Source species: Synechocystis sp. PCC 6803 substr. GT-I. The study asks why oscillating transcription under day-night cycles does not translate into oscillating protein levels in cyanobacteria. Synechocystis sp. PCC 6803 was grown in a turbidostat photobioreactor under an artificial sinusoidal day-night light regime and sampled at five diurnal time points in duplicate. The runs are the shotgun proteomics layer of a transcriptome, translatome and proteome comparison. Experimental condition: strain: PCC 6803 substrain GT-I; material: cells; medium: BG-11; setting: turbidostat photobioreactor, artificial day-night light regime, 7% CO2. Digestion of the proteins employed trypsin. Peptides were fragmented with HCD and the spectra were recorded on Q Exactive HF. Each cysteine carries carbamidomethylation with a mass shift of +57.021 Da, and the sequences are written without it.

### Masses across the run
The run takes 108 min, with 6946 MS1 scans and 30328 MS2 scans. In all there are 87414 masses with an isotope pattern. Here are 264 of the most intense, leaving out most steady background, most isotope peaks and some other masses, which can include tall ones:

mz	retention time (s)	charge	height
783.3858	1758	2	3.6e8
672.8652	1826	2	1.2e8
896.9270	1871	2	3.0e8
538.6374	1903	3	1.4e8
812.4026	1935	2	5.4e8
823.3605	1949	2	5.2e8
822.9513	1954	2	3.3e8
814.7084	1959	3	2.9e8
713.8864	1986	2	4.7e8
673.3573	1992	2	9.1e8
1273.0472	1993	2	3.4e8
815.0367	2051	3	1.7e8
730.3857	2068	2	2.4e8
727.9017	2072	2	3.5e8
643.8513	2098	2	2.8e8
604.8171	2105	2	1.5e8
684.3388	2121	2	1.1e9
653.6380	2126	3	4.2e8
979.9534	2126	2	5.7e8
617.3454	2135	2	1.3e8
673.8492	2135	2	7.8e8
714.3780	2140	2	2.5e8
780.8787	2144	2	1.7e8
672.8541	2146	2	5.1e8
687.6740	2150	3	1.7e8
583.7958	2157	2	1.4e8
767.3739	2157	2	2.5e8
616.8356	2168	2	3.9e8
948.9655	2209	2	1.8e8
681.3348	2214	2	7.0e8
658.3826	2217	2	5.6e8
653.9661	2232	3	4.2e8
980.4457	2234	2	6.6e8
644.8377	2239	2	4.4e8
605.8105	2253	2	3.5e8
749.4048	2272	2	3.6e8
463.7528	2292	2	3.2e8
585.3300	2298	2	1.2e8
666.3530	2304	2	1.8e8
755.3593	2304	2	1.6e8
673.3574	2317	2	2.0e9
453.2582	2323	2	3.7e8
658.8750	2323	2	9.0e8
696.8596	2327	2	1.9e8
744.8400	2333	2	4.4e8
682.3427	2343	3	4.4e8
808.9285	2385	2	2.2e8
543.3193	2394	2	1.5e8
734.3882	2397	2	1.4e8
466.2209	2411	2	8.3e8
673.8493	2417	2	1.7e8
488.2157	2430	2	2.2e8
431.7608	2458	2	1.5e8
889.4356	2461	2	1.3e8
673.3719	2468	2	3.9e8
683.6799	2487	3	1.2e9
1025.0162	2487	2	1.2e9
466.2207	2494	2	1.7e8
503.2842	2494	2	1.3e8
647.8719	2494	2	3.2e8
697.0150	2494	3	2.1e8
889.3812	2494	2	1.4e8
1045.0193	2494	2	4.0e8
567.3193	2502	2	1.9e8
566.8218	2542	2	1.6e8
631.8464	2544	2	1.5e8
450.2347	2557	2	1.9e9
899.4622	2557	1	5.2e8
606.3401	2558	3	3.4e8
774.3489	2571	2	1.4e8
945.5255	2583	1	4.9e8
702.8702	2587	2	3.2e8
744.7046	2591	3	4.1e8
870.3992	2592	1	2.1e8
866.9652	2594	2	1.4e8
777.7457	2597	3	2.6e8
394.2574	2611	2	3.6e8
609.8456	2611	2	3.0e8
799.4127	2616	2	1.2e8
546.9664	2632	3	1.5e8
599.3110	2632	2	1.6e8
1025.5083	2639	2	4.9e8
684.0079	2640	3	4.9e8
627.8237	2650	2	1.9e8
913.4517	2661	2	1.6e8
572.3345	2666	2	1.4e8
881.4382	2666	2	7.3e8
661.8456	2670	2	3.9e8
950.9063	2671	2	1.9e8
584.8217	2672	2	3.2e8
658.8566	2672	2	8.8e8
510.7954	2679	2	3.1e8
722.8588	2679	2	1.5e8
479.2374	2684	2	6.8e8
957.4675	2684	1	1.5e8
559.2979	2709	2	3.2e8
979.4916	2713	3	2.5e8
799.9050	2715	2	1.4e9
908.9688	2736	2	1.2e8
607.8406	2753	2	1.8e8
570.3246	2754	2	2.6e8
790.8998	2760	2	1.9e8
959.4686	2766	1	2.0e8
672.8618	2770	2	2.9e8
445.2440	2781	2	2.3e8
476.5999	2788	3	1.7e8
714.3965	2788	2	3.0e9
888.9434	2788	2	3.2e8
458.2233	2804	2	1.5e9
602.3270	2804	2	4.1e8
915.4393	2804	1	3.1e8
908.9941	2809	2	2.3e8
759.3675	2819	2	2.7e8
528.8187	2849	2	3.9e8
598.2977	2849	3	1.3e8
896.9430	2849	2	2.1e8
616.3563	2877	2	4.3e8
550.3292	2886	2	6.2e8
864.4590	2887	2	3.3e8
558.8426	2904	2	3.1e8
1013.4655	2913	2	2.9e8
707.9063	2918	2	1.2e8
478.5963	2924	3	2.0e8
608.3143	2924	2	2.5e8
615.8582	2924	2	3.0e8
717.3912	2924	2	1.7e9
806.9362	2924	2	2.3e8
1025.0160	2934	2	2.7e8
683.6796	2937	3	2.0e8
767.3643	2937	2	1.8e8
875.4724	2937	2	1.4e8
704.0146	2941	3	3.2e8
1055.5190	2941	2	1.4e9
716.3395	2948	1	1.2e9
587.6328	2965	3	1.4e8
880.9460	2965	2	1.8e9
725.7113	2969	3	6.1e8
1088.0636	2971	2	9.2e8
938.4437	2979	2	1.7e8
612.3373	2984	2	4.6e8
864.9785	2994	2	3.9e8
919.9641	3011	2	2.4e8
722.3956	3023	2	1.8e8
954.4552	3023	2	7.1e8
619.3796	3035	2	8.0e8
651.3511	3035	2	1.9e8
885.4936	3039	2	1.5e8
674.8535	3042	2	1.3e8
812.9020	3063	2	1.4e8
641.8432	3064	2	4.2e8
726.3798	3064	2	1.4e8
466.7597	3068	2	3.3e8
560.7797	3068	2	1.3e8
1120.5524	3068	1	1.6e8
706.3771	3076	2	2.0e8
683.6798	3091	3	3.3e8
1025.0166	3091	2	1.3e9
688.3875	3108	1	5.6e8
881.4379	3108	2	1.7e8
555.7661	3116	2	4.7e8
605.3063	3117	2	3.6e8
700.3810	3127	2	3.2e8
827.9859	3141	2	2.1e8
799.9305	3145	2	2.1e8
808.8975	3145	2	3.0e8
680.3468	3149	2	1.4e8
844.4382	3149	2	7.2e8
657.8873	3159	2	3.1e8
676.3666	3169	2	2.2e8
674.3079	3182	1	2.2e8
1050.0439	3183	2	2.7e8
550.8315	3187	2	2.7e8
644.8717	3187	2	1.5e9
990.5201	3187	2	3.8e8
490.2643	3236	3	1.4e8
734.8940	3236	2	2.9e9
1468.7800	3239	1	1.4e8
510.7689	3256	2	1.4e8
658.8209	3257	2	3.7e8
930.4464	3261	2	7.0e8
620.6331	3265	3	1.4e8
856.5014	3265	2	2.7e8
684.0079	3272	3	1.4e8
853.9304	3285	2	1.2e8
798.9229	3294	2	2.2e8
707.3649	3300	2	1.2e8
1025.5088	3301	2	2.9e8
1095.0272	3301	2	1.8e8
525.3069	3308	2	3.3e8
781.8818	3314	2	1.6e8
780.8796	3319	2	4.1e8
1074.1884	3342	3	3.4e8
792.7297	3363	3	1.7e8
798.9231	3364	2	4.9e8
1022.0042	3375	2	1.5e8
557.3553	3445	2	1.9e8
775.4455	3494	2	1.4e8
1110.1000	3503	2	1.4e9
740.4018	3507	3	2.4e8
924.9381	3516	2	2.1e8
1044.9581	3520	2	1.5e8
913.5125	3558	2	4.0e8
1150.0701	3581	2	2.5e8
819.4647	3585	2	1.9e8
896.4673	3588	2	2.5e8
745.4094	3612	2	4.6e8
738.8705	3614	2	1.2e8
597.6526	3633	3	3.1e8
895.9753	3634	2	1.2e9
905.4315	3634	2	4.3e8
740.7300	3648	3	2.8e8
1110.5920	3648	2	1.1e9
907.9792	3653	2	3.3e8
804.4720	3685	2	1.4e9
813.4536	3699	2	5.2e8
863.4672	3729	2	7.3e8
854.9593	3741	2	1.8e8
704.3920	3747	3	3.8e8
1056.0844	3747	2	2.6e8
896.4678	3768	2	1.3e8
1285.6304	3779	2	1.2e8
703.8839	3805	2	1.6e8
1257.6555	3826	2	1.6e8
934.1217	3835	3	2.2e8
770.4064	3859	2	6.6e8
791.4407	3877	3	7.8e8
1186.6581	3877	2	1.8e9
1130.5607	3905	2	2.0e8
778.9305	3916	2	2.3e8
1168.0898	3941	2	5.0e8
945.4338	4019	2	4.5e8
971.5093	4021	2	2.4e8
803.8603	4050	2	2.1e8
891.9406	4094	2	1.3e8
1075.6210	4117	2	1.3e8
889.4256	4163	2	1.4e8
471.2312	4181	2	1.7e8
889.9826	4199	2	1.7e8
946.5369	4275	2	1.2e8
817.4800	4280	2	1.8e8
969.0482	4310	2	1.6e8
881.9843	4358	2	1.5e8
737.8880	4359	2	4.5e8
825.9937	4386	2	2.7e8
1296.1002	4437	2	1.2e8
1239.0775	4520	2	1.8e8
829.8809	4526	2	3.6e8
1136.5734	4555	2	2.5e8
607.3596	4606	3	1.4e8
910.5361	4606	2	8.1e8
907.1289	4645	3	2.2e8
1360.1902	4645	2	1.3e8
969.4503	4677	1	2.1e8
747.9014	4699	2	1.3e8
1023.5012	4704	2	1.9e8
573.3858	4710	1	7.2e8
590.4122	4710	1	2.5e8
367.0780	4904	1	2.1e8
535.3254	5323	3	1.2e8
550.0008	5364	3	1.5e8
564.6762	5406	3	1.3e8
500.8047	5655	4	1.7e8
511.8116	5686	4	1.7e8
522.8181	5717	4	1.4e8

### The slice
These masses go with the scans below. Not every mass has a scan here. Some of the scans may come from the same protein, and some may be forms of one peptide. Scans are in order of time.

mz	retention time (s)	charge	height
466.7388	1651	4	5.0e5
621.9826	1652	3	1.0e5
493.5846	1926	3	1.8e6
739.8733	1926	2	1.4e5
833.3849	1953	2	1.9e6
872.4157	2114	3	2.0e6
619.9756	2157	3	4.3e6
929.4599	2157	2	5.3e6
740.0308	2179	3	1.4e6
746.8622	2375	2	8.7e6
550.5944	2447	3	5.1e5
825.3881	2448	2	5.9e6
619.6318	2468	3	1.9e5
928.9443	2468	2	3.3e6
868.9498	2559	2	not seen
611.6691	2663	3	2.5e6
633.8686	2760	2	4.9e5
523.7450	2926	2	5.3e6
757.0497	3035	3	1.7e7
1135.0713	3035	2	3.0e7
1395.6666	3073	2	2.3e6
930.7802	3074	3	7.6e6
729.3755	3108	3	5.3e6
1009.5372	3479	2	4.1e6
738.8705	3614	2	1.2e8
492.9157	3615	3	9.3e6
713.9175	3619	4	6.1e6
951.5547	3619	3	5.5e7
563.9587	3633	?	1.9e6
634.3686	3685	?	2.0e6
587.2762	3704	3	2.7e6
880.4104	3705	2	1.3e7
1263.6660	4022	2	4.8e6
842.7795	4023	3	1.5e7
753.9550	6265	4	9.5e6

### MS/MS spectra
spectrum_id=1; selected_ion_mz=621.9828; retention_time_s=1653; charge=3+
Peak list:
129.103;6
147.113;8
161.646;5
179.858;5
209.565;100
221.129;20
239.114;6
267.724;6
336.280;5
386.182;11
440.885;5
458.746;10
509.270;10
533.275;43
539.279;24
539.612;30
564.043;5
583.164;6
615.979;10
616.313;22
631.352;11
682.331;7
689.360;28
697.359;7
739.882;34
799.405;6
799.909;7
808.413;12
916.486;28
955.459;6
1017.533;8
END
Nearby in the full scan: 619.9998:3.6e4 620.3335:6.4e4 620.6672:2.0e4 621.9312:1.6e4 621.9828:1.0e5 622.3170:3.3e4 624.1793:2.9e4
Suggested sequence: TFHTGGVFTGEVARQEK
Estimated probability: 90%
Ion assignments: 129.10 is y1-H2O, 147.11 is y1, 221.13 is a2, 239.11 is internal HT, 386.18 is b3, 458.75 is y8^2, 509.27 is y9^2, 539.28 is y15^3, 539.61 is y15^3 iso1, 615.98 is p-H2O^3, 616.31 is p-NH3^3, 631.35 is y5, 682.33 is b7-H2O, 689.36 is y13^2, 739.88 is y14^2, 799.41 is y15-H2O^2, 799.91 is y15-H2O^2 iso1, 808.41 is y15^2, 916.49 is y8, 1017.53 is y9

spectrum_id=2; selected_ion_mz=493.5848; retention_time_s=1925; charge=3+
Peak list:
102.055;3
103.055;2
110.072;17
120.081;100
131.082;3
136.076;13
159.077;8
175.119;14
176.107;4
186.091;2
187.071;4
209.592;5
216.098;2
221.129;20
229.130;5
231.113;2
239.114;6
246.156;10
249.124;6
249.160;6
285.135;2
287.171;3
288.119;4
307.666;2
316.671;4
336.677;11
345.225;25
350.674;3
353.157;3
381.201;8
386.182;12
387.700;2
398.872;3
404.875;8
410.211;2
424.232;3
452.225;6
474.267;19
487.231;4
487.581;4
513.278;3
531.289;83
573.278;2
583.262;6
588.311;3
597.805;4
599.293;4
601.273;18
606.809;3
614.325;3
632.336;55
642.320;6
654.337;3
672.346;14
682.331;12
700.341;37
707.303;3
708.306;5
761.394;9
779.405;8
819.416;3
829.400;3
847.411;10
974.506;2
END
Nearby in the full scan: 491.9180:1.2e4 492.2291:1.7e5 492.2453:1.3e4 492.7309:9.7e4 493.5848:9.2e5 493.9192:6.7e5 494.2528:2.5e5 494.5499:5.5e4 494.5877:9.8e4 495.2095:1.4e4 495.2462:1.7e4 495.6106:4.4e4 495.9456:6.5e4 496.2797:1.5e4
Compared with scan 1, this peptide measures about 385.19 Da lighter. The peaks in common include scan 1's b3. Moved by the same mass, divided by the ion's charge: scan 1's y5 to 246.16 (y2 here), y8 to 531.29 (y5 here), y9 to 632.34 (y6 here), y9^2 to 316.67 (y6^2 here).
Suggested sequence: TFHTGGVFTGEVAR
Estimated probability: 99%
Ion assignments: 102.06 is immonium E, 110.07 is immonium H, 120.08 is immonium F, 131.08 is internal TG-CO, 159.08 is internal TG, 175.12 is y1, 187.07 is internal GE, 216.10 is internal TGG, 221.13 is a2, 229.13 is y2-NH3, 231.11 is b2-H2O, 239.11 is internal HT, 246.16 is y2, 249.12 is b2, 285.14 is internal FH, 288.12 is internal TGE, 307.67 is y6-H2O^2, 316.67 is y6^2, 345.23 is y3, 350.67 is b7^2, 353.16 is internal HTGG, 381.20 is y7-H2O^2, 386.18 is b3, 474.27 is y4, 487.23 is b4, 487.58 is p-H2O^3, 513.28 is y5-H2O, 531.29 is y5, 573.28 is a6, 583.26 is b6-H2O, 601.27 is b6, 606.81 is y12-H2O^2, 614.33 is y6-H2O, 632.34 is y6, 672.35 is a7, 682.33 is b7-H2O, 700.34 is b7, 761.39 is y7-H2O, 779.41 is y7, 819.42 is a8, 829.40 is b8-H2O, 847.41 is b8, 974.51 is y10-H2O

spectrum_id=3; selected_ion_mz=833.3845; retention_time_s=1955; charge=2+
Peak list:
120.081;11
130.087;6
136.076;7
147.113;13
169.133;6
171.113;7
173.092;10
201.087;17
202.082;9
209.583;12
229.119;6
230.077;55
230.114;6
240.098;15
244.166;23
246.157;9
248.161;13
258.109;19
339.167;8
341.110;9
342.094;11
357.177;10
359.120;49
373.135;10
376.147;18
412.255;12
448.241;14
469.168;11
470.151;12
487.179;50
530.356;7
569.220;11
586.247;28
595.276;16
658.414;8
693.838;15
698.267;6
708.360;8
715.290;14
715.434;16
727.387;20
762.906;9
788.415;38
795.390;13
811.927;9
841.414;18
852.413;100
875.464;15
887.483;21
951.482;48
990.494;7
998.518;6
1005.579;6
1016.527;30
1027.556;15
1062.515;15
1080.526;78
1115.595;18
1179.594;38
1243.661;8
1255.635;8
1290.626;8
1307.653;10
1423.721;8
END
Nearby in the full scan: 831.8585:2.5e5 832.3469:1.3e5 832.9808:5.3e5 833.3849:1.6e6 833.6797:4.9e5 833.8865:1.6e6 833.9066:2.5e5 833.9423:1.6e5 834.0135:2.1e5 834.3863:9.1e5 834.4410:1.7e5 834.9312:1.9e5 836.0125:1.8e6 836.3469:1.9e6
Suggested sequence: NDEQVEVGSIM(ox)AETK
Estimated probability: 99%
Ion assignments: 130.09 is y1-NH3, 147.11 is y1, 173.09 is internal AE-CO, 201.09 is internal AE, 202.08 is a2, 229.12 is internal VE, 230.08 is b2, 230.11 is internal EQ-CO, 240.10 is internal EQ-H2O, 248.16 is y2, 258.11 is internal EQ, 339.17 is internal EQV-H2O, 341.11 is b3-H2O, 342.09 is b3-NH3, 357.18 is internal EQV, 359.12 is b3, 373.14 is internal DEQ, 448.24 is y4, 469.17 is b4-H2O, 470.15 is b4-NH3, 487.18 is b4, 569.22 is b5-NH3, 586.25 is b5, 595.28 is y5, 698.27 is b6-NH3, 708.36 is y6, 715.29 is b6, 788.42 is y8-CH4SO, 795.39 is y7, 852.41 is y8, 887.48 is y9-CH4SO, 951.48 is y9, 1016.53 is y10-CH4SO, 1062.52 is y10-H2O, 1080.53 is y10, 1115.60 is y11-CH4SO, 1179.59 is y11, 1243.66 is y12-CH4SO, 1290.63 is y12-NH3, 1307.65 is y12

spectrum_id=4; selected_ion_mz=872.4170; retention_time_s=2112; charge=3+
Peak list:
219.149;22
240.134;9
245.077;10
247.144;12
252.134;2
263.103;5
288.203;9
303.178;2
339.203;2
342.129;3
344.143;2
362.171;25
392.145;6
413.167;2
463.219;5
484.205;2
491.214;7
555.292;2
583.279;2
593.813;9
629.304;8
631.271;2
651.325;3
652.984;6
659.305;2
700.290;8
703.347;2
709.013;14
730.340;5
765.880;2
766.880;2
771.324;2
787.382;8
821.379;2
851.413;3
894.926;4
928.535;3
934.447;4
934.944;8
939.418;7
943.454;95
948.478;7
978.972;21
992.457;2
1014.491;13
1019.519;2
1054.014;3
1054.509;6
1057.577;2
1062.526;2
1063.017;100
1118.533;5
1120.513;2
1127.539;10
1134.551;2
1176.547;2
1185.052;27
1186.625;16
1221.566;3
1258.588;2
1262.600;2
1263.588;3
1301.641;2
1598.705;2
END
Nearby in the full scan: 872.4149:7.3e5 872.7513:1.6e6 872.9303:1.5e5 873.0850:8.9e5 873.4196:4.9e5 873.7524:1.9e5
Suggested sequence: VFDEPAAPSQGSQN(deam)EEGGRQIELR
Estimated probability: 99%
Ion assignments: 219.15 is a2, 240.13 is internal PAA, 245.08 is internal DE, 247.14 is b2, 263.10 is internal FD, 288.20 is y2, 342.13 is internal DEP, 362.17 is b3, 392.15 is internal FDE, 413.17 is internal DEPA, 463.22 is a4, 491.21 is b4, 593.81 is y10^2, 651.33 is y11^2, 659.31 is b6, 730.34 is b7, 787.38 is y14^2, 851.41 is y15^2, 894.93 is y16^2, 928.54 is y8, 934.45 is y17-H2O^2, 934.94 is y17-NH3^2, 943.45 is y17^2, 978.97 is y18^2, 1014.49 is y19^2, 1054.01 is y20-H2O^2, 1054.51 is y20-NH3^2, 1057.58 is y9, 1063.02 is y20^2, 1118.53 is y21-H2O^2, 1127.54 is y21^2, 1176.55 is y22-NH3^2, 1185.05 is y22^2, 1186.63 is y10, 1258.59 is y23^2, 1301.64 is y11

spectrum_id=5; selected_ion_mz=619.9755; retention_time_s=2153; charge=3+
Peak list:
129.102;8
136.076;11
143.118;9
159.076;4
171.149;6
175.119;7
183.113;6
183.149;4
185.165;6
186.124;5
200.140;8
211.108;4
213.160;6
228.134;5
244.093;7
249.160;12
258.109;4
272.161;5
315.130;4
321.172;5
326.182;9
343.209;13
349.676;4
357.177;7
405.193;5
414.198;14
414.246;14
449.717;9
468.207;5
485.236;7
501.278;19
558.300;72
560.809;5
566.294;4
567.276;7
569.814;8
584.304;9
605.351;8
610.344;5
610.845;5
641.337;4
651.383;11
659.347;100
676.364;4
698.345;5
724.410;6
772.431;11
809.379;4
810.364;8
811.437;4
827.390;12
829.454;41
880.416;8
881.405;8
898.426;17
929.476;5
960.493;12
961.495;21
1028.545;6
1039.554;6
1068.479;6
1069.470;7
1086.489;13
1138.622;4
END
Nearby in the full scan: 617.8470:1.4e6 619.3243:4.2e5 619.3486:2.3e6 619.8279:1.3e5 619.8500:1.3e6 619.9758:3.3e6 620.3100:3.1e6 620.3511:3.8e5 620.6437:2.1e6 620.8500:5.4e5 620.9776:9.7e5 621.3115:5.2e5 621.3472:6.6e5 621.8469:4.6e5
Suggested sequence: QVEQVNEAMGITGSAPAR
Estimated probability: 99%
Ion assignments: 159.08 is internal TG, 175.12 is y1, 200.14 is a2, 211.11 is b2-NH3, 228.13 is b2, 244.09 is internal NE, 258.11 is internal EQ, 272.16 is internal GIT, 315.13 is internal NEA, 321.17 is y7-H2O^2, 326.18 is y3-NH3, 343.21 is y3, 357.18 is b3, 414.20 is internal VNEA, 414.25 is y4, 468.21 is b4-NH3, 485.24 is b4, 501.28 is y5, 558.30 is y6, 566.29 is b5-H2O, 567.28 is b5-NH3, 584.30 is b5, 641.34 is y7-H2O, 659.35 is y7, 698.35 is b6, 772.43 is y8, 809.38 is b7-H2O, 810.36 is b7-NH3, 811.44 is y9-H2O, 827.39 is b7, 829.45 is y9, 880.42 is b8-H2O, 881.41 is b8-NH3, 898.43 is b8, 960.49 is y10, 1068.48 is b10-H2O, 1069.47 is b10-NH3, 1086.49 is b10

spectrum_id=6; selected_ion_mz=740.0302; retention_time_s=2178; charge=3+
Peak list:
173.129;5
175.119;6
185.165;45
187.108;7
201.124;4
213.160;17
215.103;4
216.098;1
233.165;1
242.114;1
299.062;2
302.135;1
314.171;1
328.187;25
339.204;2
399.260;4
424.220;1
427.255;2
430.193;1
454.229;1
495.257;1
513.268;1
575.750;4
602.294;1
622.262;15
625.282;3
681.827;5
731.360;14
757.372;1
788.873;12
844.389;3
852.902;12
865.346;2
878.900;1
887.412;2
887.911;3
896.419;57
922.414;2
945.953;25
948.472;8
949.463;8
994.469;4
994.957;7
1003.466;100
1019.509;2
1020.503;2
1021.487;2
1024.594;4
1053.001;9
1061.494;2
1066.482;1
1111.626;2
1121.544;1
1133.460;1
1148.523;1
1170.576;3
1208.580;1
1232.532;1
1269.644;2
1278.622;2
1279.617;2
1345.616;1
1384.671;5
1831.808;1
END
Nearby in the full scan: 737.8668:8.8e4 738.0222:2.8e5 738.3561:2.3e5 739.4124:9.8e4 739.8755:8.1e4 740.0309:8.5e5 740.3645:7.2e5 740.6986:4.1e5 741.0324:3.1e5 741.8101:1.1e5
Suggested sequence: LVDVSQDVIVREQDCGTER
Estimated probability: 99%
Ion assignments: 175.12 is y1, 185.17 is a2, 187.11 is internal VS, 213.16 is b2, 215.10 is internal VD, 216.10 is internal SQ, 302.14 is internal DVS, 314.17 is internal VDV, 328.19 is b3, 399.26 is a4, 427.26 is b4, 430.19 is internal DVSQ, 575.75 is y9^2, 622.26 is y5, 625.28 is y10^2, 681.83 is y11^2, 731.36 is y12^2, 757.37 is b7, 788.87 is y13^2, 844.39 is y14-NH3^2, 852.90 is y14^2, 865.35 is y7, 887.41 is y15-H2O^2, 887.91 is y15-NH3^2, 896.42 is y15^2, 945.95 is y16^2, 994.47 is y17-H2O^2, 994.96 is y17-NH3^2, 1003.47 is y17^2, 1053.00 is y18^2, 1133.46 is y9-NH3, 1232.53 is y10-NH3, 1345.62 is y11-NH3

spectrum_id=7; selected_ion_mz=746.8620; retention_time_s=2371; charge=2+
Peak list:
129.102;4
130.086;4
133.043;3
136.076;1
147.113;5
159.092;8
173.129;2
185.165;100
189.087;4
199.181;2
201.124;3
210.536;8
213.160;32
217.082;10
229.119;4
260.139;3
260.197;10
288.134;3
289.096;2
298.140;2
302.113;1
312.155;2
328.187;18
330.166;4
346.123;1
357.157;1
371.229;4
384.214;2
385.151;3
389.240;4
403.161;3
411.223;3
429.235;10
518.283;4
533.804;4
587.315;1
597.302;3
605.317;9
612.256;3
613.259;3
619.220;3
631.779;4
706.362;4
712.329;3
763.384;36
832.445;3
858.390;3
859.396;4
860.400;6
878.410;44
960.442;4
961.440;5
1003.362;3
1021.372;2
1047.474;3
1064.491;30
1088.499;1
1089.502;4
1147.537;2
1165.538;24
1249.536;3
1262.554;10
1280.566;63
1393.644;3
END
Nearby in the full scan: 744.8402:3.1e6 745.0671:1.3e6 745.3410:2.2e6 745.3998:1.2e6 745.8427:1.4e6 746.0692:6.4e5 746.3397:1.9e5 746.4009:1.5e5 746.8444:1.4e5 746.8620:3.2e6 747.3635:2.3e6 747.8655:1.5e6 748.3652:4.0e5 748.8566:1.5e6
Suggested sequence: VIDTWN(deam)GTSEELK
Estimated probability: 99%
Ion assignments: 129.10 is y1-H2O, 130.09 is y1-NH3, 147.11 is y1, 159.09 is immonium W, 185.17 is a2, 189.09 is internal TS, 201.12 is internal ID-CO, 213.16 is b2, 217.08 is internal DT, 229.12 is internal ID, 260.14 is internal TW-CO, 260.20 is y2, 288.13 is internal TW, 302.11 is internal WN(deam), 312.16 is internal IDT-H2O, 328.19 is b3, 330.17 is internal IDT, 346.12 is internal SEE, 371.23 is y3-H2O, 385.15 is internal DTW-H2O, 389.24 is y3, 403.16 is internal DTW, 411.22 is b4-H2O, 429.24 is b4, 518.28 is y4, 597.30 is b5-H2O, 605.32 is y5, 631.78 is y11-H2O^2, 706.36 is y6, 712.33 is b6-H2O, 763.38 is y7, 860.40 is y8-H2O, 878.41 is y8, 1047.47 is y9-NH3, 1064.49 is y9, 1147.54 is y10-H2O, 1165.54 is y10, 1262.55 is y11-H2O, 1280.57 is y11, 1393.64 is y12

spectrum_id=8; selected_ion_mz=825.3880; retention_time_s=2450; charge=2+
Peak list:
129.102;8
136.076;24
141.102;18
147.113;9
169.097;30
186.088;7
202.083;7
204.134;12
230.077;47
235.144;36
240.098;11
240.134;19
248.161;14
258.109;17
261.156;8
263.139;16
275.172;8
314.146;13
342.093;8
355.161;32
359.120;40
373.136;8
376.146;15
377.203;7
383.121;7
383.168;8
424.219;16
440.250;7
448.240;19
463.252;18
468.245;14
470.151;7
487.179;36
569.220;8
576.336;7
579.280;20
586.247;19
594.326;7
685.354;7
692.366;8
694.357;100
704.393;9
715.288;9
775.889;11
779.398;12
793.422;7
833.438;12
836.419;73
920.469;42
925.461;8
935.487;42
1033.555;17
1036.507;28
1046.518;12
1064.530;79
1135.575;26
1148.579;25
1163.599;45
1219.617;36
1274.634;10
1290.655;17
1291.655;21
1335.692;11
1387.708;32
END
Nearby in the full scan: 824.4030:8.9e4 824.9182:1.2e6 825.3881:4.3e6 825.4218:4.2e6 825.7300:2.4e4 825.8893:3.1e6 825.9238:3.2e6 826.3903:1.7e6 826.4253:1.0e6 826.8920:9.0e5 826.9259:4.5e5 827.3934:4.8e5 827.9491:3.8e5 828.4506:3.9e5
Relative to scan 3, the neutral mass is about 15.99 Da lighter. Recurring here: that scan's b2, b3, b4, b5, b6, y1, y2 and y4. Moved by the same mass: scan 3's y5 to 579.28, y6 to 692.37, y7 to 779.40, y8 to 836.42, y9 to 935.49.
Suggested sequence: NDEQVEVGSIMAETK
Estimated probability: 99%
Ion assignments: 129.10 is y1-H2O, 147.11 is y1, 202.08 is a2, 230.08 is b2, 240.10 is internal EQ-H2O, 248.16 is y2, 258.11 is internal EQ, 342.09 is b3-NH3, 359.12 is b3, 373.14 is internal DEQ, 377.20 is y3, 448.24 is y4, 468.25 is y9^2, 470.15 is b4-NH3, 487.18 is b4, 569.22 is b5-NH3, 579.28 is y5, 586.25 is b5, 692.37 is y6, 715.29 is b6, 779.40 is y7, 836.42 is y8, 935.49 is y9, 1046.52 is y10-H2O, 1064.53 is y10, 1163.60 is y11, 1274.63 is y12-NH3, 1291.66 is y12

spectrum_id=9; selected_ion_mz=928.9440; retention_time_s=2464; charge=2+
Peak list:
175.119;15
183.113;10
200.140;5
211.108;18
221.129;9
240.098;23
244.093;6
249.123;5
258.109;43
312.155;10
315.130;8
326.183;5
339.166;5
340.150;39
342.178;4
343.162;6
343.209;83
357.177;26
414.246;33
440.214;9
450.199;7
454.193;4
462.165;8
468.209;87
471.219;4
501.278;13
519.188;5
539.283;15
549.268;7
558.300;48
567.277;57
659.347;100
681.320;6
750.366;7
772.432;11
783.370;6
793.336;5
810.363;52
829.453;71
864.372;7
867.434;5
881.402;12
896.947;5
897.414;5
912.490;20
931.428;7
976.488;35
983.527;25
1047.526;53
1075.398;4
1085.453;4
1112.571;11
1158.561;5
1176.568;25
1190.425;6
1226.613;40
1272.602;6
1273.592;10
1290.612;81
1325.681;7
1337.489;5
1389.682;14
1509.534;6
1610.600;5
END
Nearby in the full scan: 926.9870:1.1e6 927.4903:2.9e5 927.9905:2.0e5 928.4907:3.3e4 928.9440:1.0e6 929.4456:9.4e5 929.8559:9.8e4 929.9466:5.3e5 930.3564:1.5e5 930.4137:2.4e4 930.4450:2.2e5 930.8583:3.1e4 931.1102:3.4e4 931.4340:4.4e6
Relative to scan 5, this peptide measures about 1.03 Da lighter. The peaks in common include scan 5's y1, y3, y4, y5, y6, y7, y8 and y9. Moved by the same mass: scan 5's b10 to 1085.45.
Suggested sequence: (pyro)-QVEQVNEAM(ox)GITGSAPAR
Estimated probability: 99%
Ion assignments: 175.12 is y1, 183.11 is a2, 211.11 is b2, 240.10 is internal EQ-H2O, 244.09 is internal NE, 258.11 is internal EQ, 312.16 is a3, 315.13 is internal NEA, 326.18 is y3-NH3, 339.17 is internal VEQ-H2O, 340.15 is b3, 342.18 is internal QVN, 343.16 is internal VNE, 343.21 is y3, 357.18 is internal VEQ, 414.25 is y4, 440.21 is a4, 450.20 is b4-H2O, 462.17 is internal NEAM(ox), 468.21 is b4, 471.22 is internal EQVN, 501.28 is y5, 539.28 is a5, 549.27 is b5-H2O, 558.30 is y6, 567.28 is b5, 659.35 is y7, 681.32 is b6, 750.37 is y15-H2O^2, 772.43 is y8, 793.34 is b7-NH3, 810.36 is b7, 829.45 is y9, 864.37 is b8-NH3, 881.40 is b8, 896.95 is p-CH4SO^2, 912.49 is y10-CH4SO, 976.49 is y10, 983.53 is y11-CH4SO, 1047.53 is y11, 1085.45 is b10, 1112.57 is y12-CH4SO, 1158.56 is y12-H2O, 1176.57 is y12, 1226.61 is y13-CH4SO, 1272.60 is y13-H2O, 1273.59 is y13-NH3, 1290.61 is y13, 1325.68 is y14-CH4SO, 1389.68 is y14

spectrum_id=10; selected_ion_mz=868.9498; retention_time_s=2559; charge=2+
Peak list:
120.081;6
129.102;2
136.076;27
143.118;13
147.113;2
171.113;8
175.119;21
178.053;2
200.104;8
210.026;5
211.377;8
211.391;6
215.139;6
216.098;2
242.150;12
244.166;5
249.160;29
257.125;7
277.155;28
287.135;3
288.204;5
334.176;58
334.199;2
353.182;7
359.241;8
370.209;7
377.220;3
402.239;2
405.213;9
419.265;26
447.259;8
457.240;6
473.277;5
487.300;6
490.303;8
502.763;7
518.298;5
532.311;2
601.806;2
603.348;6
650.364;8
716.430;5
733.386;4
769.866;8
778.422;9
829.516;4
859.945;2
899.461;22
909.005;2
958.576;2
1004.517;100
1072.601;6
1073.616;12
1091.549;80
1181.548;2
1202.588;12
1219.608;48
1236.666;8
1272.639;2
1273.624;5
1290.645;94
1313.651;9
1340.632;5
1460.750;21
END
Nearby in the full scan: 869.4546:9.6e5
Suggested sequence: YLGIAQSPEQYQAIR
Estimated probability: 99%
Ion assignments: 136.08 is immonium Y, 143.12 is internal LG-CO, 171.11 is internal LG, 175.12 is y1, 200.10 is internal AQ, 216.10 is internal QS, 242.15 is internal GIA, 249.16 is a2, 277.16 is b2, 287.14 is internal AQS, 288.20 is y2, 334.18 is b3, 359.24 is y3, 370.21 is internal GIAQ, 419.27 is a4, 447.26 is b4, 487.30 is y4, 490.30 is a5, 502.76 is y8^2, 518.30 is b5, 650.36 is y5, 733.39 is b7, 778.42 is y6, 859.95 is p-H2O^2, 1004.52 is y8, 1091.55 is y9, 1202.59 is y10-NH3, 1219.61 is y10, 1272.64 is y11-H2O, 1273.62 is y11-NH3, 1290.65 is y11, 1460.75 is y13

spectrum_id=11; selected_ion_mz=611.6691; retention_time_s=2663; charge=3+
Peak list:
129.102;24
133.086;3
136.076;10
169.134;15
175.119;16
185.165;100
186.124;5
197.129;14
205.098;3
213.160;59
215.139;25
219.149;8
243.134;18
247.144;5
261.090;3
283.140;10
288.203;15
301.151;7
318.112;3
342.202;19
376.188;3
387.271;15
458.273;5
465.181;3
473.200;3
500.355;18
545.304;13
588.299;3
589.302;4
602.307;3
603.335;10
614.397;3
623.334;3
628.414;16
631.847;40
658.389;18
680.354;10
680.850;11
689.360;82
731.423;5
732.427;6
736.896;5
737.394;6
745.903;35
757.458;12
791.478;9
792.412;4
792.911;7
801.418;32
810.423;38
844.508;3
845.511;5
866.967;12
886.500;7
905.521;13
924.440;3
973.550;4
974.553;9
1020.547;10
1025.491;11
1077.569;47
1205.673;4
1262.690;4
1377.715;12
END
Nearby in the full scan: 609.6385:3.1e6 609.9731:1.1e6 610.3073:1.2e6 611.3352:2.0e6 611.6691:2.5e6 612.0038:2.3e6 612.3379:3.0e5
Suggested sequence: VLEIN(deam)GKGDNYQLVLR via the M+1 peak
Estimated probability: 90%
Ion assignments: 136.08 is immonium Y, 175.12 is y1, 185.17 is a2, 186.12 is internal GK, 213.16 is b2, 215.14 is internal LE-CO, 243.13 is internal LE, 288.20 is y2, 301.15 is internal N(deam)GK, 342.20 is b3, 387.27 is y3, 500.36 is y4, 603.34 is y10^2, 623.33 is y11-NH3^2, 628.41 is y5, 631.85 is y11^2, 680.35 is y12-H2O^2, 680.85 is y12-NH3^2, 689.36 is y12^2, 736.90 is y13-H2O^2, 737.39 is y13-NH3^2, 745.90 is y13^2, 791.48 is y6, 801.42 is y14-H2O^2, 810.42 is y14^2, 866.97 is y15^2, 905.52 is y7, 1020.55 is y8, 1077.57 is y9, 1205.67 is y10, 1262.69 is y11, 1377.72 is y12

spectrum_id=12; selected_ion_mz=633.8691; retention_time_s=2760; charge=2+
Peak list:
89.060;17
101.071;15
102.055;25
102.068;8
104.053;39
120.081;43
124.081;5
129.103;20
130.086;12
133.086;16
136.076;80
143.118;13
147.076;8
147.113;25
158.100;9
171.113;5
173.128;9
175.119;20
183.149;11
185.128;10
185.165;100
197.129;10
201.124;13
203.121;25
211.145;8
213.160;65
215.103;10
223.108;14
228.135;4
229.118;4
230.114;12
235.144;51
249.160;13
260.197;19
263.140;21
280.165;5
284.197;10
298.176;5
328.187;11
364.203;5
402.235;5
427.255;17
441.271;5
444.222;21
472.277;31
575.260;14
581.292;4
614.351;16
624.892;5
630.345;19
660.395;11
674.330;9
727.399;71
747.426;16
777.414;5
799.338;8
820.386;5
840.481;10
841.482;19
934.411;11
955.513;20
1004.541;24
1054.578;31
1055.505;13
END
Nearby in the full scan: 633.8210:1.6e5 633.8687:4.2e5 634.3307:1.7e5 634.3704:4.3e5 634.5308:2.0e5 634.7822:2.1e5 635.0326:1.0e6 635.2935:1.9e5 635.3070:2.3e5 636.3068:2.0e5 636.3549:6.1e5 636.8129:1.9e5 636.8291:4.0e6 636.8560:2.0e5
Suggested sequence: LVVDLPSAPEVK
Estimated probability: 99%
Ion assignments: 102.06 is immonium E, 129.10 is y1-H2O, 130.09 is y1-NH3, 147.11 is y1, 185.17 is a2, 213.16 is b2, 280.17 is internal LPS-H2O, 298.18 is internal LPS, 328.19 is internal VDL, 364.20 is y7^2, 427.26 is b4, 472.28 is y4, 581.29 is internal PSAPEV, 630.35 is y6, 727.40 is y7, 840.48 is y8, 955.51 is y9, 1054.58 is y10

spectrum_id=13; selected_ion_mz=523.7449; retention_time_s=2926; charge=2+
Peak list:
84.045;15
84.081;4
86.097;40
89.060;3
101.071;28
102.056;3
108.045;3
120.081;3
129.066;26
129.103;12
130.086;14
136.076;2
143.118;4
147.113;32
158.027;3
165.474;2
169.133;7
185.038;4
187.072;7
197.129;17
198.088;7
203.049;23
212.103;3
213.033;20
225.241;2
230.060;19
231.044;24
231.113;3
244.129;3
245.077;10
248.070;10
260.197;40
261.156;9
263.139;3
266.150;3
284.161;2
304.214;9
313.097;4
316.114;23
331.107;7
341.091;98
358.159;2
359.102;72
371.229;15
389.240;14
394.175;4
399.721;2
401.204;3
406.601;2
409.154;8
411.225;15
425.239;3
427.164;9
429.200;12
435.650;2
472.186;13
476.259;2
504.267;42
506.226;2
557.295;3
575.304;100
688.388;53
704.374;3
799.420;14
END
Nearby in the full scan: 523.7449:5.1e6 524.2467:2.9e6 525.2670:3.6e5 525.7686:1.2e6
Suggested sequence: CSQ(-nh3)LADELK
Estimated probability: 75%
Ion assignments: 84.05 is immonium E-H2O, 84.08 is immonium K-NH3, 86.10 is immonium L/I, 102.06 is immonium E, 129.10 is y1-H2O, 130.09 is y1-NH3, 147.11 is y1, 187.07 is internal AD, 230.06 is b2-H2O, 245.08 is internal DE, 248.07 is b2, 260.20 is y2, 316.11 is internal ADE, 331.11 is a3, 341.09 is b3-H2O, 358.16 is internal DEL, 359.10 is b3, 371.23 is y3-H2O, 389.24 is y3, 429.20 is internal LADE, 472.19 is b4, 504.27 is y4, 557.30 is y5-H2O, 575.30 is y5, 688.39 is y6, 799.42 is y7

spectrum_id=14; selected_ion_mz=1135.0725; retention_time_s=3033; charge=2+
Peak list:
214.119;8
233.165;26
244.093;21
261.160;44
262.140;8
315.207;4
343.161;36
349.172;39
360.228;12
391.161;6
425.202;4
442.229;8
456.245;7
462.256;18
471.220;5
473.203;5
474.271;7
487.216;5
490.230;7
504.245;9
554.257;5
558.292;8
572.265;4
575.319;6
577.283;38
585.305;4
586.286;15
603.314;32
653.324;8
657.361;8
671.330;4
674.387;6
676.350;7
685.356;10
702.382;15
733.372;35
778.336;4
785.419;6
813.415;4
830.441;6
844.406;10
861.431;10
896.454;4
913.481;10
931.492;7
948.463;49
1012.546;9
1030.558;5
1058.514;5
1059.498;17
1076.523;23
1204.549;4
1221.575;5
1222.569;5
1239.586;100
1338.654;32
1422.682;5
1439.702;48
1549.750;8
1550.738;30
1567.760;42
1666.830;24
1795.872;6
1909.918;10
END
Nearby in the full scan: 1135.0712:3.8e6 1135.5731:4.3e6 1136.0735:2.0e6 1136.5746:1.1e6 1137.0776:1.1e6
Suggested sequence: FLVNEVQTVYQSQGVDISDK
Estimated probability: 99%
Ion assignments: 214.12 is internal VN, 233.17 is a2, 244.09 is internal NE, 261.16 is b2, 262.14 is y2, 343.16 is internal VNE, 349.17 is y3, 360.23 is b3, 442.23 is internal VNEV, 456.25 is internal LVNE, 462.26 is y4, 471.22 is internal NEVQ, 474.27 is b4, 575.32 is a5, 577.28 is y5, 585.31 is b5-H2O, 586.29 is b5-NH3, 603.31 is b5, 674.39 is a6, 676.35 is y6, 685.36 is b6-NH3, 702.38 is b6, 733.37 is y7, 813.42 is b7-NH3, 830.44 is b7, 844.41 is y8-NH3, 861.43 is y8, 913.48 is b8-H2O, 931.49 is b8, 948.46 is y9, 1012.55 is b9-H2O, 1030.56 is b9, 1058.51 is y10-H2O, 1059.50 is y10-NH3, 1076.52 is y10, 1221.58 is y11-H2O, 1222.57 is y11-NH3, 1239.59 is y11, 1338.65 is y12, 1422.68 is y13-NH3, 1439.70 is y13, 1549.75 is y14-H2O, 1550.74 is y14-NH3, 1567.76 is y14, 1666.83 is y15, 1795.87 is y16, 1909.92 is y17

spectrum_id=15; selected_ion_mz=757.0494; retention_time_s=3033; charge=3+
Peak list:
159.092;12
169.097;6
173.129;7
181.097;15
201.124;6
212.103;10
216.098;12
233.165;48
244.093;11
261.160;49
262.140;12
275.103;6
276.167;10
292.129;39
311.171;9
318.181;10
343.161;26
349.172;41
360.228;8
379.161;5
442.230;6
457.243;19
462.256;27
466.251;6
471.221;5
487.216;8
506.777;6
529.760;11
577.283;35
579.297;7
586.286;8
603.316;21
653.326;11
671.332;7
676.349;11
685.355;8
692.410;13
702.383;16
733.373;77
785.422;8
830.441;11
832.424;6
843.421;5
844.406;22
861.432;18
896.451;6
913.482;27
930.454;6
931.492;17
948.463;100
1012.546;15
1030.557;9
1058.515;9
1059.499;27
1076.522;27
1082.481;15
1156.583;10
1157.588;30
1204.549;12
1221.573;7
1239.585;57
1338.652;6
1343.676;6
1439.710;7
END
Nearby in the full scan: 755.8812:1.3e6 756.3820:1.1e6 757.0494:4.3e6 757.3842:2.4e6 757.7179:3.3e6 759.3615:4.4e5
Same neutral mass as scan 14, in a different charge state and at about the same time. The peaks in common include scan 14's y6, y7, y8, y9, y10, y11, y12 and y13.
Suggested sequence: FLVNEVQTVYQSQGVDISDK
Estimated probability: 99%
Ion assignments: 173.13 is internal TV-CO, 201.12 is internal TV, 216.10 is internal QS, 233.17 is a2, 244.09 is internal NE, 261.16 is b2, 262.14 is y2, 292.13 is internal YQ, 343.16 is internal VNE, 349.17 is y3, 360.23 is b3, 379.16 is internal YQS, 442.23 is internal VNEV, 457.24 is b4-NH3, 462.26 is y4, 471.22 is internal NEVQ, 529.76 is y10-H2O^2, 577.28 is y5, 586.29 is b5-NH3, 603.32 is b5, 676.35 is y6, 685.36 is b6-NH3, 702.38 is b6, 733.37 is y7, 830.44 is b7, 843.42 is y8-H2O, 844.41 is y8-NH3, 861.43 is y8, 913.48 is b8-H2O, 930.45 is y9-H2O, 931.49 is b8, 948.46 is y9, 1012.55 is b9-H2O, 1030.56 is b9, 1058.52 is y10-H2O, 1059.50 is y10-NH3, 1076.52 is y10, 1221.57 is y11-H2O, 1239.59 is y11, 1338.65 is y12, 1439.71 is y13

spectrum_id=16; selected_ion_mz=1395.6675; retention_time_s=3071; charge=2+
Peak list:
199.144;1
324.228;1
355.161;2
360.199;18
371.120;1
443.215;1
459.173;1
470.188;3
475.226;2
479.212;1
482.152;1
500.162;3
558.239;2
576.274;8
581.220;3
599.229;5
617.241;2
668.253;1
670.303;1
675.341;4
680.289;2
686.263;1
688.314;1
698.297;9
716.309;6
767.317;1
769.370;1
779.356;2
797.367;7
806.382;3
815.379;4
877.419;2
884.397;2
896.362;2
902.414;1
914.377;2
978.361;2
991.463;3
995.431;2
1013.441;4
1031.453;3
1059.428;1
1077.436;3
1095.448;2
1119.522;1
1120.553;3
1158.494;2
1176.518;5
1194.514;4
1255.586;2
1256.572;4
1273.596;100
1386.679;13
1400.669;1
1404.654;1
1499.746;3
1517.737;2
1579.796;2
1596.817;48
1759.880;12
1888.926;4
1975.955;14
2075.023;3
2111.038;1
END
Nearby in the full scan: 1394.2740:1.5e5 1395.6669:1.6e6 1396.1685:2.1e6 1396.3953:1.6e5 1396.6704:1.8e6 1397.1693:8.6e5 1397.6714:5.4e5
Suggested sequence: VVEDDGTVSEYPLLPGQNAMVTDGQR
Estimated probability: 99%
Ion assignments: 199.14 is b2, 324.23 is internal PLL, 360.20 is y3, 443.22 is b4, 459.17 is internal VEDD, 475.23 is y4, 479.21 is internal VSEY, 558.24 is b5, 576.27 is y5, 675.34 is y6, 688.31 is a7, 698.30 is b7-H2O, 716.31 is b7, 797.37 is b8-H2O, 806.38 is y7, 815.38 is b8, 877.42 is y8, 884.40 is b9-H2O, 902.41 is b9, 991.46 is y9, 1013.44 is b10-H2O, 1031.45 is b10, 1119.52 is y10, 1194.51 is b11, 1255.59 is y12-H2O, 1256.57 is y12-NH3, 1273.60 is y12, 1386.68 is y13, 1404.65 is b13, 1517.74 is b14, 1579.80 is y15-NH3, 1596.82 is y15, 1759.88 is y16, 1888.93 is y17, 1975.96 is y18, 2075.02 is y19

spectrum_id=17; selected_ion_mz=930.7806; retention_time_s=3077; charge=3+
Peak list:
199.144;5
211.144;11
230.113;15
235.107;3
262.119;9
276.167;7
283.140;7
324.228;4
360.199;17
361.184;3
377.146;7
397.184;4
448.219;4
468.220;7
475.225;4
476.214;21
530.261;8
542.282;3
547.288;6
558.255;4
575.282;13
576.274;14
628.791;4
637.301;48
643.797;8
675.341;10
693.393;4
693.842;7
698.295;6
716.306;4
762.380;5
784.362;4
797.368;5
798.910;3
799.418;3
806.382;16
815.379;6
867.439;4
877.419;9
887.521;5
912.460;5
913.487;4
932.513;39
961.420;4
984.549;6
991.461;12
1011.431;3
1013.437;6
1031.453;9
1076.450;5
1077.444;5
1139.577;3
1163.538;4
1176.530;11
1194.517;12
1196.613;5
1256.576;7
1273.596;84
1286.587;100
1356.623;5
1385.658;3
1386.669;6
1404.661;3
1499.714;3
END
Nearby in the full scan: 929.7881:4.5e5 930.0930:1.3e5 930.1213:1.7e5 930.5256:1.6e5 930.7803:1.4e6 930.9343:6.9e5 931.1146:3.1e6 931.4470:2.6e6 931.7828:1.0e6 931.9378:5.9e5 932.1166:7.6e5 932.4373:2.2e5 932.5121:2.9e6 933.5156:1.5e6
Same neutral mass as scan 16, at another charge and at about the same time. Shared peaks include that scan's y4, y5, y6, y7, y8, y9, y12 and y13.
Suggested sequence: VVEDDGTVSEYPLLPGQNAMVTDGQR
Estimated probability: 99%
Ion assignments: 199.14 is b2, 211.14 is internal PL, 283.14 is internal PGQ, 324.23 is internal PLL, 360.20 is y3, 397.18 is internal PGQN, 468.22 is internal PGQNA, 475.23 is y4, 576.27 is y5, 628.79 is y12-NH3^2, 637.30 is y12^2, 675.34 is y6, 693.84 is y13^2, 698.30 is b7-H2O, 716.31 is b7, 797.37 is b8-H2O, 798.91 is y15^2, 799.42 is y15^2 iso1, 806.38 is y7, 815.38 is b8, 877.42 is y8, 991.46 is y9, 1013.44 is b10-H2O, 1031.45 is b10, 1194.52 is b11, 1256.58 is y12-NH3, 1273.60 is y12, 1386.67 is y13, 1404.66 is b13, 1499.71 is b14-H2O

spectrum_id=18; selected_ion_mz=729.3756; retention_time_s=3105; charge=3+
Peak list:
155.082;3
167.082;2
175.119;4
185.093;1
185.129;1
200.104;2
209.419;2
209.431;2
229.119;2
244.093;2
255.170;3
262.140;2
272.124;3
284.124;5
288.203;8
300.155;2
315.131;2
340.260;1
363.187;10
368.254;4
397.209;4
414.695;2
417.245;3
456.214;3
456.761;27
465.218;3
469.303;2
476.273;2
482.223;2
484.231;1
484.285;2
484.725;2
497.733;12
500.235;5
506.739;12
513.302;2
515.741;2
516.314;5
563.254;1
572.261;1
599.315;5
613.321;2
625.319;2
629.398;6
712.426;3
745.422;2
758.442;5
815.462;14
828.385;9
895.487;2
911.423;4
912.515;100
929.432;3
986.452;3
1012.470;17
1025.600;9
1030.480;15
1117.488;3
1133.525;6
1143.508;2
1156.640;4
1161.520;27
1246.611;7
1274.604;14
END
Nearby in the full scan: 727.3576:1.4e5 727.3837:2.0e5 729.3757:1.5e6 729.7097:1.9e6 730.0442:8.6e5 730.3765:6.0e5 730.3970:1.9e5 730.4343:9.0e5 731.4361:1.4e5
Suggested sequence: VRIDDGGDTTMLPGELVELR
Estimated probability: 99%
Ion assignments: 155.08 is internal PG, 175.12 is y1, 229.12 is internal ID, 284.12 is internal PGE, 288.20 is y2, 300.16 is internal GEL, 397.21 is internal LPGE, 414.70 is b8^2, 417.25 is y3, 456.21 is b9-H2O^2, 456.76 is y8^2, 465.22 is b9^2, 484.29 is b4, 506.74 is b10-H2O^2, 513.30 is y9^2, 515.74 is b10^2, 516.31 is y4, 572.26 is b11-H2O^2, 599.32 is b5, 625.32 is internal PGELVE, 629.40 is y5, 758.44 is y6, 815.46 is y7, 828.39 is b8, 895.49 is y8-NH3, 911.42 is b9-H2O, 912.52 is y8, 929.43 is b9, 1012.47 is b10-H2O, 1025.60 is y9, 1030.48 is b10, 1133.53 is a11, 1143.51 is b11-H2O, 1156.64 is y10, 1161.52 is b11, 1246.61 is a12, 1274.60 is b12

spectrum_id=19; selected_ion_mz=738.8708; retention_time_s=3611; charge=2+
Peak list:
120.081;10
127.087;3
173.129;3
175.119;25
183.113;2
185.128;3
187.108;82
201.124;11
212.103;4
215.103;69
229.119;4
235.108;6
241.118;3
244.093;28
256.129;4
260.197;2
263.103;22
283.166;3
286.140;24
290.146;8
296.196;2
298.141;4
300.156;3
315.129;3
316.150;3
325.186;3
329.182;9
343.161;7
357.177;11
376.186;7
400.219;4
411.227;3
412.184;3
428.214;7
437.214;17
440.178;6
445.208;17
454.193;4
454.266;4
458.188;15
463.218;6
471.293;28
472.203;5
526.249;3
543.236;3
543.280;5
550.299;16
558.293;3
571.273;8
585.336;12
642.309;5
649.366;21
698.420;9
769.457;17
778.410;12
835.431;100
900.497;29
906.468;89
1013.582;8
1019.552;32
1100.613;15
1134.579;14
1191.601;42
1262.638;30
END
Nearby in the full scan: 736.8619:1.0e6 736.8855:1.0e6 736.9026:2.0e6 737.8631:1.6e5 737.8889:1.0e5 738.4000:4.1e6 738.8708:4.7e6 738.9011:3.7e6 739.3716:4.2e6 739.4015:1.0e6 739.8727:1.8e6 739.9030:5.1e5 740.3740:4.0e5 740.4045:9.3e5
Suggested sequence: DVAGDLAGEVLFDR
Estimated probability: 99%
Ion assignments: 120.08 is immonium F, 175.12 is y1, 185.13 is internal LA, 187.11 is a2, 201.12 is internal DL-CO, 215.10 is b2, 229.12 is internal DL, 244.09 is internal AGD, 286.14 is b3, 290.15 is y2, 300.16 is internal DLA, 343.16 is b4, 357.18 is internal AGDL, 437.21 is y3, 440.18 is b5-H2O, 458.19 is b5, 543.28 is a6, 550.30 is y4, 571.27 is b6, 642.31 is b7, 649.37 is y5, 778.41 is y6, 835.43 is y7, 906.47 is y8, 1019.55 is y9, 1134.58 is y10, 1191.60 is y11, 1262.64 is y12
Likely also present: FDISIMALNPNLK (2+), giving 260.20 is y2, 263.10 is b2, 376.19 is b3, 463.22 is b4, 471.29 is y4, 585.34 is y5, 698.42 is y6, 769.46 is y7, 900.50 is y8, 1013.58 is y9, 1100.61 is y10

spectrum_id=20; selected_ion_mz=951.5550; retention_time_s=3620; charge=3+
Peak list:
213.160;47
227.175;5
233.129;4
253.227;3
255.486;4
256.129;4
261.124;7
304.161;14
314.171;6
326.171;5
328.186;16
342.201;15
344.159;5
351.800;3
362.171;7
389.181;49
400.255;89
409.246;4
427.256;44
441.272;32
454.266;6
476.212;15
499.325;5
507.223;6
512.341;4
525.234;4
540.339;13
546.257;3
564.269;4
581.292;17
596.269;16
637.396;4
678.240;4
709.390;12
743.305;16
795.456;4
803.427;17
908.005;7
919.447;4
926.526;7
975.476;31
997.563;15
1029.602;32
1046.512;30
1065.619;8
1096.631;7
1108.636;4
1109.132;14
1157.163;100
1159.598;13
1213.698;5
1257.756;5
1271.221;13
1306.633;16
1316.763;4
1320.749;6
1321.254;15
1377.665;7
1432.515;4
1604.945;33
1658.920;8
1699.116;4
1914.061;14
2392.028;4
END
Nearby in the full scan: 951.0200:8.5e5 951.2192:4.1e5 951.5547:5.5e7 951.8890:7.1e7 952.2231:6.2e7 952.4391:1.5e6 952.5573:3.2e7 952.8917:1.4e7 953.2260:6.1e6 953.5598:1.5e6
Compared with scan 12, this peptide measures about 1585.92 Da heavier. Shared peaks include that scan's b2 and b4. Shifted by that mass, divided by the ion's charge: that scan's y7^2 to 1157.16 (y23^2 here).
Suggested sequence: LVVDLPSAPEVKPGQLLVAGQELVPGVK
Estimated probability: 90%
Ion assignments: 213.16 is b2, 227.18 is internal LL, 256.13 is internal PSA, 314.17 is internal VVD, 326.17 is internal DLP, 328.19 is internal VDL, 342.20 is internal ELV, 400.26 is y4, 409.25 is b4-H2O, 427.26 is b4, 454.27 is internal PEVK, 499.33 is y5, 512.34 is a5, 540.34 is b5, 581.29 is internal PSAPEV, 637.40 is b6, 795.46 is b8, 926.53 is y9, 997.56 is y10, 1029.60 is y20^2, 1096.63 is y11, 1108.64 is y22^2, 1157.16 is y23^2, 1213.70 is y24^2, 1271.22 is y25^2, 1320.75 is y26^2, 1321.25 is y26^2 iso1, 1604.95 is y16

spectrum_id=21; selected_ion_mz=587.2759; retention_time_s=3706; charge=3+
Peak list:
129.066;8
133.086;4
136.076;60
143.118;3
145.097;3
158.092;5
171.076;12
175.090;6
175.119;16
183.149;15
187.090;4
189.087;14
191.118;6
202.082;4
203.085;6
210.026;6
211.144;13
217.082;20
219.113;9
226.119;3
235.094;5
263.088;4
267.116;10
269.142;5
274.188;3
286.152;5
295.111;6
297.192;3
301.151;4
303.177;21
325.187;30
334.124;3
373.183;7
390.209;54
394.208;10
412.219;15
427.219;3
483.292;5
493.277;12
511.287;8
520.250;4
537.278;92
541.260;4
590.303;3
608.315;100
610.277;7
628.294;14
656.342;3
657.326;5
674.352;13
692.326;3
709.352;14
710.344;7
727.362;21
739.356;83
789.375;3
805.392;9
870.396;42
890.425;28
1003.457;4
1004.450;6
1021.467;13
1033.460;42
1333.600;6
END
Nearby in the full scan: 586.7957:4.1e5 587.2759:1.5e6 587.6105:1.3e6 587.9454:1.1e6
Suggested sequence: TDPLNSVYMMAFSGAR
Estimated probability: 99%
Ion assignments: 129.07 is internal GA, 136.08 is immonium Y, 158.09 is y1-NH3, 175.09 is internal MA-CO, 175.12 is y1, 183.15 is internal PL-CO, 189.09 is a2, 191.12 is internal AF-CO, 202.08 is internal NS, 203.09 is internal MA, 211.14 is internal PL, 217.08 is b2, 219.11 is internal AF, 235.09 is internal MM-CO, 263.09 is internal MM, 267.12 is internal YM-CO, 269.14 is y5^2, 286.15 is y3-NH3, 295.11 is internal YM, 301.15 is internal NSV, 303.18 is y3, 325.19 is internal PLN, 334.12 is internal MMA, 373.18 is y4-NH3, 390.21 is y4, 412.22 is internal PLNS, 427.22 is b4, 511.29 is internal PLNSV, 520.25 is y5-NH3, 537.28 is y5, 541.26 is b5, 590.30 is y6-H2O, 608.32 is y6, 628.29 is b6, 674.35 is internal PLNSVY, 709.35 is b7-H2O, 727.36 is b7, 739.36 is y7, 870.40 is y8, 890.43 is b8, 1003.46 is b9-H2O, 1021.47 is b9, 1033.46 is y9, 1333.60 is y12

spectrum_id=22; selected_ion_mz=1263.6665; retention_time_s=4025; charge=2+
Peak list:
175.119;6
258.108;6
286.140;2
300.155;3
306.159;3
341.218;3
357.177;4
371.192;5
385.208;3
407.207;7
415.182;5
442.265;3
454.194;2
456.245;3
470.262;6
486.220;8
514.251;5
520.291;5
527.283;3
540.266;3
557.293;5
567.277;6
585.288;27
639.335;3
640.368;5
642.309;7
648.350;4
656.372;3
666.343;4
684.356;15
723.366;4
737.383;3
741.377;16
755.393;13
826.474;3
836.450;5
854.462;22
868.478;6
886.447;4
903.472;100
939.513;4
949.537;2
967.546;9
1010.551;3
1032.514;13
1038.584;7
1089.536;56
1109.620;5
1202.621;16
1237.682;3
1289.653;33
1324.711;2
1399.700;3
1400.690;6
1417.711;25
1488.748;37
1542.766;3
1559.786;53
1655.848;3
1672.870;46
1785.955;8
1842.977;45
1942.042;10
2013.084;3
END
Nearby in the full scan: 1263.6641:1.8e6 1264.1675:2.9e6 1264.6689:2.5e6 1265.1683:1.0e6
Suggested sequence: VDLGEAVGIIAAQSIGEPGTQLTMR
Estimated probability: 99%
Ion assignments: 175.12 is y1, 258.11 is internal GEA, 286.14 is internal DLG, 300.16 is internal LGE, 306.16 is y2, 341.22 is internal AVGI, 357.18 is internal GEAV, 371.19 is internal LGEA, 385.21 is b4, 407.21 is y3, 415.18 is internal DLGE, 514.25 is b5, 520.29 is y4, 557.29 is a6, 567.28 is b6-H2O, 585.29 is b6, 648.35 is y5, 666.34 is b7-H2O, 684.36 is b7, 723.37 is b8-H2O, 741.38 is b8, 836.45 is b9-H2O, 854.46 is b9, 886.45 is y8-NH3, 903.47 is y8, 949.54 is b10-H2O, 967.55 is b10, 1032.51 is y9, 1038.58 is b11, 1089.54 is y10, 1109.62 is b12, 1202.62 is y11, 1237.68 is b13, 1289.65 is y12, 1324.71 is b14, 1399.70 is y13-H2O, 1400.69 is y13-NH3, 1417.71 is y13, 1488.75 is y14, 1542.77 is y15-NH3, 1559.79 is y15, 1655.85 is y16-NH3, 1672.87 is y16, 1785.96 is y17, 1842.98 is y18, 1942.04 is y19, 2013.08 is y20

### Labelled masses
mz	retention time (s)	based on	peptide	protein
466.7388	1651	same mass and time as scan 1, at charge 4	TFHTGGVFTGEVARQEK	rpoC2
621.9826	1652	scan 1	TFHTGGVFTGEVARQEK	rpoC2
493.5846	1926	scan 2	TFHTGGVFTGEVAR	rpoC2
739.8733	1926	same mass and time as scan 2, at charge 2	TFHTGGVFTGEVAR	rpoC2
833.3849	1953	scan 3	NDEQVEVGSIM(ox)AETK	rpoC2
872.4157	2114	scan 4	VFDEPAAPSQGSQN(deam)EEGGRQIELR	rpoC2
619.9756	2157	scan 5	QVEQVNEAMGITGSAPAR	rpoC2
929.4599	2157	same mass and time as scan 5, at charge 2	QVEQVNEAMGITGSAPAR	rpoC2
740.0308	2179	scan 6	LVDVSQDVIVREQDCGTER	rpoC2
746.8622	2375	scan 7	VIDTWN(deam)GTSEELK	rpoC2
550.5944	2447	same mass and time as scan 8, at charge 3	NDEQVEVGSIMAETK	rpoC2
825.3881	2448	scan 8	NDEQVEVGSIMAETK	rpoC2
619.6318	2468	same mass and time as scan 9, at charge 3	(pyro)-QVEQVNEAM(ox)GITGSAPAR	rpoC2
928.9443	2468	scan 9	(pyro)-QVEQVNEAM(ox)GITGSAPAR	rpoC2
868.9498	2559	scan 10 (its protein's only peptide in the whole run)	YLGIAQSPEQYQAIR	gluconokinase (Q55779) (rests on one peptide)
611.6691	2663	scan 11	VLEIN(deam)GKGDNYQLVLR via the M+1 peak	rpoC2
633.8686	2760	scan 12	LVVDLPSAPEVK	rpoC2
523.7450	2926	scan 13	CSQ(-nh3)LADELK (uncertain)	rpoC2, if the peptide is right
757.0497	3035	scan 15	FLVNEVQTVYQSQGVDISDK	rpoC2
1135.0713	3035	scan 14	FLVNEVQTVYQSQGVDISDK	rpoC2
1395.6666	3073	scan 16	VVEDDGTVSEYPLLPGQNAMVTDGQR	rpoC2
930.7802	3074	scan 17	VVEDDGTVSEYPLLPGQNAMVTDGQR	rpoC2
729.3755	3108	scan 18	VRIDDGGDTTMLPGELVELR	rpoC2
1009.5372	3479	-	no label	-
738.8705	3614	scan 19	DVAGDLAGEVLFDR	rpoC2
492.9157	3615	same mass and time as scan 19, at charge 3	DVAGDLAGEVLFDR	rpoC2
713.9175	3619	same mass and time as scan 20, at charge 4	LVVDLPSAPEVKPGQLLVAGQELVPGVK	rpoC2
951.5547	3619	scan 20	LVVDLPSAPEVKPGQLLVAGQELVPGVK	rpoC2
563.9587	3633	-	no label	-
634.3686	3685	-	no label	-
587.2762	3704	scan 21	TDPLNSVYMMAFSGAR	rpoC2
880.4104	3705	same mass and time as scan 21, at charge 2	TDPLNSVYMMAFSGAR	rpoC2
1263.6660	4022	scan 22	VDLGEAVGIIAAQSIGEPGTQLTMR	rpoC2
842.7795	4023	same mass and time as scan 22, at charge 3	VDLGEAVGIIAAQSIGEPGTQLTMR	rpoC2
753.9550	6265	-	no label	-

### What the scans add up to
- Scans 1, 2, 3, 4, 5, 6, 7, 8, 9, 11, 12, 14, 15, 16, 17, 18, 19, 20, 21 and 22: 16 peptides of DNA-directed RNA polymerase subunit beta' (rpoC2, P73334). These scans cover residues 94-106, 116-131, 200-218, 307-348, 437-450, 493-507, 733-756, 890-917, 924-939, 1022-1047, 1092-1111 and 1124-1161 of its 1317 residues. Scan 13 may belong here too.